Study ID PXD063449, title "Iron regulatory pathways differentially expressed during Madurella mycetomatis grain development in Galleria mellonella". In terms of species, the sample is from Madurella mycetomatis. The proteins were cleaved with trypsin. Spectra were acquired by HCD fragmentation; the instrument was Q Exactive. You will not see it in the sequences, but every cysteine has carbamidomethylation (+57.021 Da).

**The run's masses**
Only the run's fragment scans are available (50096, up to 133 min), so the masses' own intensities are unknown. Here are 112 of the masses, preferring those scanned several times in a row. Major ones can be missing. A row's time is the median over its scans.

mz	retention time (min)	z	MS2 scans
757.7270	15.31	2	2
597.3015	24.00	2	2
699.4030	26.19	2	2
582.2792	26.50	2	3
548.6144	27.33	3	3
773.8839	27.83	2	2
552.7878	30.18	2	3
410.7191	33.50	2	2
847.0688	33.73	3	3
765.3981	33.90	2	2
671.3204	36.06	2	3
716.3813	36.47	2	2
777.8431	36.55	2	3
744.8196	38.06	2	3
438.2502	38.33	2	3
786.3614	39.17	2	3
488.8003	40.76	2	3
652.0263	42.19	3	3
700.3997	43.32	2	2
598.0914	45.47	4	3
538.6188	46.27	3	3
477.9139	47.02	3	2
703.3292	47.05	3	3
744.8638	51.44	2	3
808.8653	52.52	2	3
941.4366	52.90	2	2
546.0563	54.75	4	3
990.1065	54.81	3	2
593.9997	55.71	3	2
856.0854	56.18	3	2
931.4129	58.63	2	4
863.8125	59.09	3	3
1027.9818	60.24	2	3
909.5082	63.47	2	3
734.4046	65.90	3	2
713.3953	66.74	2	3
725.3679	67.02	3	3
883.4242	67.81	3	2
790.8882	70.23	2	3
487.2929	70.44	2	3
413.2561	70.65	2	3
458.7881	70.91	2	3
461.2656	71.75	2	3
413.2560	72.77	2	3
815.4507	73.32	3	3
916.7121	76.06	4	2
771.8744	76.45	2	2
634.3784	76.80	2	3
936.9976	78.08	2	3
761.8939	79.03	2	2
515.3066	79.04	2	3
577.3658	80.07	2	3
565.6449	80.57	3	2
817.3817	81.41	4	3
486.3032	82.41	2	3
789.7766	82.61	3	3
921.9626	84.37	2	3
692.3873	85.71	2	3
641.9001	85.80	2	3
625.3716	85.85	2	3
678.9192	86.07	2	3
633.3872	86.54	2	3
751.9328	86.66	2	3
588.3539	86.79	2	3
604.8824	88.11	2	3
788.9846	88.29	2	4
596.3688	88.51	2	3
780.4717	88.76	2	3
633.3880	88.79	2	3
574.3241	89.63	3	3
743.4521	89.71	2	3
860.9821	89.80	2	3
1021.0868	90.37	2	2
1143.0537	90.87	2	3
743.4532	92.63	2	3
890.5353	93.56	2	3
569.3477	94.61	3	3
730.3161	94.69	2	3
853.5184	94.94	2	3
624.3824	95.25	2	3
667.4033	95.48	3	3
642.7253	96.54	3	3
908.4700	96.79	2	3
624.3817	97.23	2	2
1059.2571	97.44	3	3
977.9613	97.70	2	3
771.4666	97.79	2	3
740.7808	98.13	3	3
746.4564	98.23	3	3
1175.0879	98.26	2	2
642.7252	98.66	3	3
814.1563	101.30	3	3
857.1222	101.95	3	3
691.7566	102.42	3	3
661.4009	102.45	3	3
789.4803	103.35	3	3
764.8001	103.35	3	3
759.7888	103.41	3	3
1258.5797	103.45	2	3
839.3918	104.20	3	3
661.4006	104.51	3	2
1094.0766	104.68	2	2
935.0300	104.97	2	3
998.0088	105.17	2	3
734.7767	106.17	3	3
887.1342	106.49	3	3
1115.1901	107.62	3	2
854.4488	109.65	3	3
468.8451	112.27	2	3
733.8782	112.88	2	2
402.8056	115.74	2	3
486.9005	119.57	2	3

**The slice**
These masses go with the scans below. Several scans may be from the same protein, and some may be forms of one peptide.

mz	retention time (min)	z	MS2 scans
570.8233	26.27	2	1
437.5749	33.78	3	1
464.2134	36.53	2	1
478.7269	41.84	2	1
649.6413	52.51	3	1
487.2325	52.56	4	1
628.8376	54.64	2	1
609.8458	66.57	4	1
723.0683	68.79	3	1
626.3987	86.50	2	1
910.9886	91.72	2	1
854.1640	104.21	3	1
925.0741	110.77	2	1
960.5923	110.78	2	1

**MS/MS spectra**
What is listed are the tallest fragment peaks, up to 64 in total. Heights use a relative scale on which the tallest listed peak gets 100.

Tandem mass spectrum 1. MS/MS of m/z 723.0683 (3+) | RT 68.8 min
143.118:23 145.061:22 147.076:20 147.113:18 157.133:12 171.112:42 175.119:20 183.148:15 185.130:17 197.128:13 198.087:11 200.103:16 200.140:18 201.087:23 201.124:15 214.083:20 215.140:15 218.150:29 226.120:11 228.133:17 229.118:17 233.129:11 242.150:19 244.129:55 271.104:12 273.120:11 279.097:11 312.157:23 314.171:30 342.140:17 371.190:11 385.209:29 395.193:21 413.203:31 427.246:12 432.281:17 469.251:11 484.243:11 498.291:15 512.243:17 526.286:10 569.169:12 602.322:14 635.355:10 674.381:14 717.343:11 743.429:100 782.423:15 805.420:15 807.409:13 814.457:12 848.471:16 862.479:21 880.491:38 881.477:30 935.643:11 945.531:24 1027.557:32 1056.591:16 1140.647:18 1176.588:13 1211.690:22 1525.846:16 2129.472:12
Potential peptides:
1) LGSGSAGIAELAIFHPVDTIAK	0.90
Peak assignments:
  143.118 a2
  147.113 y1
  171.112 b2
  200.140 y2-H2O
  201.124 y2-NH3
  218.150 y2
  242.150 int AGI
  273.120 int GSAG
  312.157 int PVD
  314.171 int IAE
  371.190 int GIAE
  385.209 int AELA
  413.203 int PVDT
  432.281 y4
  512.243 b7-H2O
  526.286 int PVDTI
  743.429 y7
  862.479 y8-H2O
  880.491 y8
  1211.690 y11

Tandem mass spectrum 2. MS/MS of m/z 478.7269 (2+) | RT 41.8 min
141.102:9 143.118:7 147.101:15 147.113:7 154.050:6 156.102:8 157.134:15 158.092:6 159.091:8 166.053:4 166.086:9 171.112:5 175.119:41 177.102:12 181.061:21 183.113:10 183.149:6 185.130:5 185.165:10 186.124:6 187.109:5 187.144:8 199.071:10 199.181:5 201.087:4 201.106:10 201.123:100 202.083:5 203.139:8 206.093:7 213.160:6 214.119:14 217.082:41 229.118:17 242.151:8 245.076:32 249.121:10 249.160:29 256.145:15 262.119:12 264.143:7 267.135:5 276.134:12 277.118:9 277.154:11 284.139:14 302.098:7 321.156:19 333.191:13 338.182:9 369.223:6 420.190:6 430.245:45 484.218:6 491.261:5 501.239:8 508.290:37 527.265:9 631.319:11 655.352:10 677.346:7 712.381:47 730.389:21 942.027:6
Potential peptides:
1) DEGFGLYR	0.99
Peak assignments:
  158.092 y1-NH3
  175.119 y1
  217.082 a2
  245.076 b2
  262.119 int GFG
  302.098 b3
  321.156 y2-NH3
  338.182 y2
  491.261 y4-NH3
  508.290 y4
  655.352 y5
  712.381 y6

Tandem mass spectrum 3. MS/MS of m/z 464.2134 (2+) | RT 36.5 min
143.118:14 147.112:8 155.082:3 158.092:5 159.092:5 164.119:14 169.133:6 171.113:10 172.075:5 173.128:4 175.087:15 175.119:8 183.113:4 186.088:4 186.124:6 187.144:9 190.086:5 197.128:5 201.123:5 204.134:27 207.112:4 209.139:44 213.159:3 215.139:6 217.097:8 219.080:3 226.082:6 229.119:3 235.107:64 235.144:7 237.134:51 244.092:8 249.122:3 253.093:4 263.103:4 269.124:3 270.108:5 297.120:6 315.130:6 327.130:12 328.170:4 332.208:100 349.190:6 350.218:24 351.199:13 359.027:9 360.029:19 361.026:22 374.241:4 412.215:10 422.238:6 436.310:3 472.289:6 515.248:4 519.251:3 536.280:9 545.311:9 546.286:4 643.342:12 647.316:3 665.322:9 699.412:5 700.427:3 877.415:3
Potential peptides:
1) DFENAFGK	0.99
Peak assignments:
  147.112 y1
  186.124 y2-H2O
  204.134 y2
  235.107 a2
  263.103 b2
  297.120 int ENA-H2O
  315.130 int ENA
  351.199 y3
  422.238 y4
  519.251 y5-NH3
  536.280 y5
  647.316 y6-H2O
  665.322 y6

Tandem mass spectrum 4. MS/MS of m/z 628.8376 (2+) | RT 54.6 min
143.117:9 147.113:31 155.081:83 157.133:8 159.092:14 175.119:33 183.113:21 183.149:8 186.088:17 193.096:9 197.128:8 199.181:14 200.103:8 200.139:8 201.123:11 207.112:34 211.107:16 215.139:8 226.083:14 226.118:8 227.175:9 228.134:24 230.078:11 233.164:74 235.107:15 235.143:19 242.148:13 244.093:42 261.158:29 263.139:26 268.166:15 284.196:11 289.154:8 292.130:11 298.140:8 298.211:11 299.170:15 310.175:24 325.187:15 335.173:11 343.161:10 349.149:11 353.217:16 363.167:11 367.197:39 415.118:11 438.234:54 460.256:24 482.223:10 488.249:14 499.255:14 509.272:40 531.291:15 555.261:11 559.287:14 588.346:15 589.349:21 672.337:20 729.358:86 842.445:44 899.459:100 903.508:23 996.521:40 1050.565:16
Potential peptides:
1) LFPGLGYAAGYK	0.99
Peak assignments:
  147.113 y1
  155.081 int PG
  200.103 int AAG
  207.112 int YA-CO
  228.134 int GLG
  233.164 a2
  235.107 int YA
  261.158 b2
  268.166 int PGL
  292.130 int GYA
  310.175 y2
  325.187 int PGLG
  363.167 int GYAA
  367.197 y3
  438.234 y4
  488.249 int PGLGY
  509.272 y5
  559.287 int PGLGYA
  672.337 y6
  729.358 y7
  842.445 y8
  899.459 y9
  996.521 y10

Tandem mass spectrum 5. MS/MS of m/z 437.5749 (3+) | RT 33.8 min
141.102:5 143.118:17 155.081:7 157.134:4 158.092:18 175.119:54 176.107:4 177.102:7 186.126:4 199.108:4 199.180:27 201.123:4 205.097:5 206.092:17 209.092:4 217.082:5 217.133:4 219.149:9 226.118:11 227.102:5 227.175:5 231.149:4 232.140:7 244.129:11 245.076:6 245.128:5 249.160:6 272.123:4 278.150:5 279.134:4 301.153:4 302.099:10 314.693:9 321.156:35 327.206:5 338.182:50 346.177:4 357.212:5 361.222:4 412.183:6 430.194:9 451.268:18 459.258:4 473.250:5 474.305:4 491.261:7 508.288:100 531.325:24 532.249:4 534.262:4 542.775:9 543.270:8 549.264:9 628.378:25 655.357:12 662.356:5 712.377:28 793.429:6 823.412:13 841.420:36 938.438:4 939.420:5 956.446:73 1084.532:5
Relative to scan 2, this peptide measures about 354.26 Da heavier. Recurring here: that scan's y1, y2, y4, y5 and y6.
Potential peptides:
1) IIKDEGFGLYR	0.99
Peak assignments:
  158.092 y1-NH3
  175.119 y1
  177.102 int GF-CO
  199.180 a2
  205.097 int GF
  217.082 int DE-CO
  227.175 b2
  244.129 int KD
  245.076 int DE
  302.099 int DEG
  321.156 y2-NH3
  338.182 y2
  357.212 int IKD
  430.194 int KDEG
  451.268 y3
  491.261 y4-NH3
  508.288 y4
  534.262 y9-NH3^2+
  542.775 y9^2+
  655.357 y5
  712.377 y6
  823.412 y7-H2O
  841.420 y7
  938.438 y8-H2O
  939.420 y8-NH3
  956.446 y8

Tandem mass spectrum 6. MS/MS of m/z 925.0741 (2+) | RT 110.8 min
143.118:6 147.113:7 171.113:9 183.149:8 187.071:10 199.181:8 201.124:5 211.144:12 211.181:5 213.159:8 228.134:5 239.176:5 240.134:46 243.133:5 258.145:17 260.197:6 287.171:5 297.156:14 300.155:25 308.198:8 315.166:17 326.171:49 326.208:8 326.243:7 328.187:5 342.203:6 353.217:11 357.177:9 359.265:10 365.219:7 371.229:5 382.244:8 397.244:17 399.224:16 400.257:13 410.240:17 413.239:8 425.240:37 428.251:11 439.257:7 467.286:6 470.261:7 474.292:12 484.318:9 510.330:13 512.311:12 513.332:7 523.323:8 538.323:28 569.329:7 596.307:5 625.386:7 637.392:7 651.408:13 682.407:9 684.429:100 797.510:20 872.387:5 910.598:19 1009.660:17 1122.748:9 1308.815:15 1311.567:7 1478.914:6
Potential peptides:
1) GSLIGIGEIVLLPLDVLK	0.99
Peak assignments:
  143.118 int IG-CO
  147.113 y1
  171.113 int IG
  183.149 int LP-CO
  187.071 int GE
  201.124 int SL
  211.144 int LP
  213.159 int IV
  228.134 int GIG
  240.134 b3-H2O
  243.133 int EI
  258.145 b3
  260.197 y2
  300.155 int IGE
  326.171 int PLD
  326.243 int IVL
  328.187 int LDV
  342.203 int EIV
  353.217 b4-H2O
  357.177 int GIGE
  359.265 y3
  371.229 b4
  399.224 int GEIV
  400.257 a5
  410.240 b5-H2O
  413.239 int IGEI
  425.240 int PLDV
  428.251 b5
  439.257 int LPLD
  474.292 y4
  523.323 b6-H2O
  538.323 int PLDVL
  684.429 y6
  797.510 y7
  910.598 y8
  1009.660 y9
  1122.748 y10
  1308.815 y12
  1478.914 y14

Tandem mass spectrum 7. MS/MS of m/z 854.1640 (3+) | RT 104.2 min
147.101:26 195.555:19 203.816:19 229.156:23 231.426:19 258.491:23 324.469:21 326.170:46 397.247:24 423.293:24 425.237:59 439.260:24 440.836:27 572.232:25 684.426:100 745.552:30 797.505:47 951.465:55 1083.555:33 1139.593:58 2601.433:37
Compared with scan 6, the neutral mass is about 711.34 Da heavier. The peaks in common include scan 6's y6 and y7. Moved by the same mass: that scan's b5 to 1139.593 (b12 here).
Potential peptides:
1) AIMHSTAGSLIGIGEIVLLPLDVLK	0.60
Peak assignments:
  326.170 int PLD
  425.237 int PLDV
  684.426 y6
  797.505 y7
  951.465 b10-H2O
  1139.593 b12

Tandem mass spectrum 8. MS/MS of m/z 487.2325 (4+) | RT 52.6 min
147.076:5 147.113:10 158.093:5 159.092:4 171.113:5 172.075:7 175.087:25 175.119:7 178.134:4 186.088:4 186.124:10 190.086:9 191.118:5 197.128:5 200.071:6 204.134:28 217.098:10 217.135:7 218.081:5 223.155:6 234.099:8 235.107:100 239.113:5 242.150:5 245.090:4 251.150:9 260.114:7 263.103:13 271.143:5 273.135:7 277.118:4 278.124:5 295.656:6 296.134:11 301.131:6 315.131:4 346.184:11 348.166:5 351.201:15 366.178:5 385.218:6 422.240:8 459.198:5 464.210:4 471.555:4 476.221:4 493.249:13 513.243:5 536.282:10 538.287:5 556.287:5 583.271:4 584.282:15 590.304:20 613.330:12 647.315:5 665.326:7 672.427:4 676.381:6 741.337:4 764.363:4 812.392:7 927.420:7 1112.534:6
Relative to scan 3, this peptide measures about 1018.49 Da heavier. Shared peaks include that scan's b2, y1, y2, y3, y4, y5 and y6.
Potential peptides:
1) DFLGTHYGKDFENAFGK	0.99
Peak assignments:
  147.113 y1
  158.093 int NA-CO
  171.113 int LG
  186.088 int NA
  186.124 y2-H2O
  204.134 y2
  235.107 a2
  239.113 int TH
  245.090 b2-H2O
  263.103 b2
  273.135 int HY-CO
  277.118 int FE
  278.124 int GTH-H2O
  296.134 int GTH
  301.131 int HY
  315.131 int ENA
  351.201 y3
  422.240 y4
  459.198 int GTHY
  464.210 y8^2+
  471.555 y12^3+
  536.282 y5
  647.315 y6-H2O
  665.326 y6
  812.392 y7
  927.420 y8
  1112.534 y10

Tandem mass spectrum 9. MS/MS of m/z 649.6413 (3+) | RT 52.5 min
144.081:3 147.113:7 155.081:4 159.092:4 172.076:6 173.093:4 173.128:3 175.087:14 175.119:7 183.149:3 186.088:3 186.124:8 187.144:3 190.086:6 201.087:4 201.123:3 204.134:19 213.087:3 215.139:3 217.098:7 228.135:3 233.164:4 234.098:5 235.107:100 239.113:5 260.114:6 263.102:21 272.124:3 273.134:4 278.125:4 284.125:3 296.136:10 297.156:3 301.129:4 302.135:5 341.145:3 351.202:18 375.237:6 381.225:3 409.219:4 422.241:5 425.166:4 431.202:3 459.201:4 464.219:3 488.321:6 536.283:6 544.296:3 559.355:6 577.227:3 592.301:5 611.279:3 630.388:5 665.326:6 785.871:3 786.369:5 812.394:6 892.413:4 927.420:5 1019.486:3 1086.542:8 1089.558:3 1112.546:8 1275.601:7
Potential peptides:
1) DFLGTHYGKDFENAFGK via the M+1 peak	0.99
Peak assignments:
  147.113 y1
  186.088 int NA
  186.124 y2-H2O
  204.134 y2
  235.107 a2
  239.113 int TH
  263.102 b2
  273.134 int HY-CO
  278.125 int GTH-H2O
  296.136 int GTH
  301.129 int HY
  351.202 y3
  409.219 int LGTH
  422.241 y4
  459.201 int GTHY
  464.219 y8^2+
  536.283 y5
  665.326 y6
  785.871 y14^2+
  786.369 y14^2+ M+1
  812.394 y7
  927.420 y8
  1019.486 b9
  1112.546 y10
  1275.601 y11

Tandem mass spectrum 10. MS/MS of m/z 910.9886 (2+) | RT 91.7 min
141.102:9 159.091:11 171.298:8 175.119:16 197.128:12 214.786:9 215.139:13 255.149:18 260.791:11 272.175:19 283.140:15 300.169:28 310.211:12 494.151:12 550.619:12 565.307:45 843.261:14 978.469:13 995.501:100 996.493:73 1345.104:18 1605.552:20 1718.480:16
Potential peptides:
1) WLAQTLIPAFDTAFAR	0.90
Peak assignments:
  159.091 imm(W)
  175.119 y1
  197.128 int TL-H2O
  215.139 int TL
  272.175 a2
  300.169 b2
  565.307 y5
  978.469 y9-NH3
  995.501 y9

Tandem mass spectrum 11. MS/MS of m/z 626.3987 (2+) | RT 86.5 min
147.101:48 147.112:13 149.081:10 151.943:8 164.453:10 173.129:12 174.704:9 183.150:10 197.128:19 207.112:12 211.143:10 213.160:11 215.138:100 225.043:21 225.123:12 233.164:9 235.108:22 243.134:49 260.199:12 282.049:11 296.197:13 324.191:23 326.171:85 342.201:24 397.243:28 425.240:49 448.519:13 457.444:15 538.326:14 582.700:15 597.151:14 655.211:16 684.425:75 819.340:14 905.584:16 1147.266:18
Compared with scan 6, this peptide measures about 597.35 Da lighter. Shared peaks include that scan's y1, y2 and y6.
Potential peptides:
1) EIVLLPLDVLK	0.99
Peak assignments:
  147.112 y1
  215.138 a2
  225.123 b2-H2O
  243.134 b2
  260.199 y2
  324.191 b3-H2O
  326.171 int PLD
  342.201 b3
  425.240 int PLDV
  538.326 int PLDVL
  684.425 y6

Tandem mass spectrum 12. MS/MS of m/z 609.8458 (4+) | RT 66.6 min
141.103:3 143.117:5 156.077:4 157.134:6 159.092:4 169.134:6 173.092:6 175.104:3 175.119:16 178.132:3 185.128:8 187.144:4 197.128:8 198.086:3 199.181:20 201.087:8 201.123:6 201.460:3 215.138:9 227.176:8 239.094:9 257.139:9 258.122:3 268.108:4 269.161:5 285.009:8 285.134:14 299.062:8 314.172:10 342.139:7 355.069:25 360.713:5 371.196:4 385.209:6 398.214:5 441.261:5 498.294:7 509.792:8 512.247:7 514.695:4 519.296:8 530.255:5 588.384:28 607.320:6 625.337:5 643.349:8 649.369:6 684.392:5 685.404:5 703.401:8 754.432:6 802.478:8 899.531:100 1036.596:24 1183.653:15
Potential peptides:
1) LLGSGSAGIAELAIFHPVDTIAKR	0.90
Peak assignments:
  157.134 int IA-CO
  169.134 int PV-CO
  173.092 int AE-CO
  175.119 y1
  185.128 int IA
  187.144 int TI-CO
  197.128 int PV
  199.181 a2
  201.087 int AE
  215.138 int TI
  227.176 b2
  257.139 int FH-CO
  285.134 int FH
  314.172 int IAE
  371.196 int GIAE
  385.209 int AELA
  441.261 y8-H2O^2+
  509.792 y9-H2O^2+
  588.384 y5
  625.337 b8-H2O
  643.349 b8
  684.392 y12^2+
  685.404 y6-H2O
  703.401 y6
  802.478 y7
  899.531 y8
  1036.596 y9
  1183.653 y10

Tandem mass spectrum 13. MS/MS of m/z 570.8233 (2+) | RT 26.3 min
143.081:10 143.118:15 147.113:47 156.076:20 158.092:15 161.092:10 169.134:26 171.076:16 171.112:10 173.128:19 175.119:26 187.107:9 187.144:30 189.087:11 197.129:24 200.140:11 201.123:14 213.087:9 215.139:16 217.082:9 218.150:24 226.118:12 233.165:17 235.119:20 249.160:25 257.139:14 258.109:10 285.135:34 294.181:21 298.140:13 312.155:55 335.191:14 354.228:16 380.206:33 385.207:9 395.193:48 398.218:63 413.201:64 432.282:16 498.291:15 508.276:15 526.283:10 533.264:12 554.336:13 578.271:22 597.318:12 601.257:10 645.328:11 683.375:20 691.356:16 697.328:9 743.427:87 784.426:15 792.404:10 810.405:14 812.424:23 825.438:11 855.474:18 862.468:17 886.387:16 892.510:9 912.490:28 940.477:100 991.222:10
Relative to scan 1, the neutral mass is about 1026.55 Da lighter. Recurring here: that scan's y1, y2, y4 and y7.
Potential peptides:
1) IFHPVDTIAK	0.99
Peak assignments:
  147.113 y1
  200.140 y2-H2O
  201.123 y2-NH3
  218.150 y2
  233.165 a2
  312.155 int PVD
  380.206 b3-H2O
  398.218 b3
  413.201 int PVDT
  432.282 y4
  526.283 int PVDTI
  691.356 b6-H2O
  743.427 y7
  792.404 b7-H2O
  810.405 b7
  862.468 y8-H2O

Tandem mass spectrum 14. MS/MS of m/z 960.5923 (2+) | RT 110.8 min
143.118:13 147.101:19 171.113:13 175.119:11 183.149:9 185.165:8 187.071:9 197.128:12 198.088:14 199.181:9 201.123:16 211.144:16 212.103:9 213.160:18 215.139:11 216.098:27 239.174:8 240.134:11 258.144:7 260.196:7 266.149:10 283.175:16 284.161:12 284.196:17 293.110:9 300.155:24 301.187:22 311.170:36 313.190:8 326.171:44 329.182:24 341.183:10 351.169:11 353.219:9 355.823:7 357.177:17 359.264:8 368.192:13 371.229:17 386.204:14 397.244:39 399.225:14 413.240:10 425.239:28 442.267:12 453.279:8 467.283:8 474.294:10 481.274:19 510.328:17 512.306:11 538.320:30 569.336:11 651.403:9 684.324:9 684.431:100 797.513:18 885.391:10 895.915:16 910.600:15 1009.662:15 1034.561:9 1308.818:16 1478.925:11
Compared with scan 6, the neutral mass is about 71.04 Da heavier. Shared peaks include that scan's y3, y4, y6, y7, y8, y9, y12 and y14. Shifted by that mass: scan 6's b3 to 329.182 (b4 here), b4 to 442.267 (b5 here).
Potential peptides:
1) AGSLIGIGEIVLLPLDVLK	0.99
Peak assignments:
  198.088 b3-H2O
  216.098 b3
  240.134 int GSL-H2O
  258.144 int GSL
  260.196 y2
  284.196 int LIG
  300.155 int IGE
  301.187 a4
  311.170 b4-H2O
  326.171 int PLD
  329.182 b4
  357.177 int GIGE
  359.264 y3
  371.229 int GSLI
  399.225 int GEIV
  413.240 int IGEI
  425.239 int PLDV
  442.267 b5
  474.294 y4
  481.274 b6-H2O
  538.320 int PLDVL
  684.431 y6
  797.513 y7
  910.600 y8
  1009.662 y9
  1308.818 y12
  1478.925 y14

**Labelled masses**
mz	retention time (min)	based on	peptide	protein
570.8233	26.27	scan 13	IFHPVDTIAK	Mitochondrial GTP/GDP carrier protein 1 (A0A175WFE4)
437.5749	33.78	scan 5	IIKDEGFGLYR	Mitochondrial GTP/GDP carrier protein 1 (A0A175WFE4)
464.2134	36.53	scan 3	DFENAFGK	Mitochondrial GTP/GDP carrier protein 1 (A0A175WFE4)
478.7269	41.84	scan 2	DEGFGLYR	Mitochondrial GTP/GDP carrier protein 1 (A0A175WFE4)
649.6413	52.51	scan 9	DFLGTHYGKDFENAFGK via the M+1 peak	Mitochondrial GTP/GDP carrier protein 1 (A0A175WFE4)
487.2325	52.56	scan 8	DFLGTHYGKDFENAFGK	Mitochondrial GTP/GDP carrier protein 1 (A0A175WFE4)
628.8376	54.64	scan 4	LFPGLGYAAGYK	Mitochondrial GTP/GDP carrier protein 1 (A0A175WFE4)
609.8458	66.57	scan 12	LLGSGSAGIAELAIFHPVDTIAKR	Mitochondrial GTP/GDP carrier protein 1 (A0A175WFE4)
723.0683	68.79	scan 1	LGSGSAGIAELAIFHPVDTIAK	Mitochondrial GTP/GDP carrier protein 1 (A0A175WFE4)
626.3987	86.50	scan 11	EIVLLPLDVLK	Mitochondrial GTP/GDP carrier protein 1 (A0A175WFE4)
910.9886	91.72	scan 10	WLAQTLIPAFDTAFAR	Mitochondrial GTP/GDP carrier protein 1 (A0A175WFE4)
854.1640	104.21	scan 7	AIMHSTAGSLIGIGEIVLLPLDVLK (uncertain)	Mitochondrial GTP/GDP carrier protein 1 (A0A175WFE4), if the peptide is right
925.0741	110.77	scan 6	GSLIGIGEIVLLPLDVLK	Mitochondrial GTP/GDP carrier protein 1 (A0A175WFE4)
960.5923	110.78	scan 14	AGSLIGIGEIVLLPLDVLK	Mitochondrial GTP/GDP carrier protein 1 (A0A175WFE4)

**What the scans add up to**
- Scans 1, 2, 3, 4, 5, 6, 8, 9, 10, 11, 12, 13 and 14: 12 peptides of Mitochondrial GTP/GDP carrier protein 1 (MMYC01_202009, A0A175WFE4). These scans cover residues 18-41, 75-86, 102-118, 129-147, 165-175 and 288-303 of its 304 residues. Scan 7 may belong here too.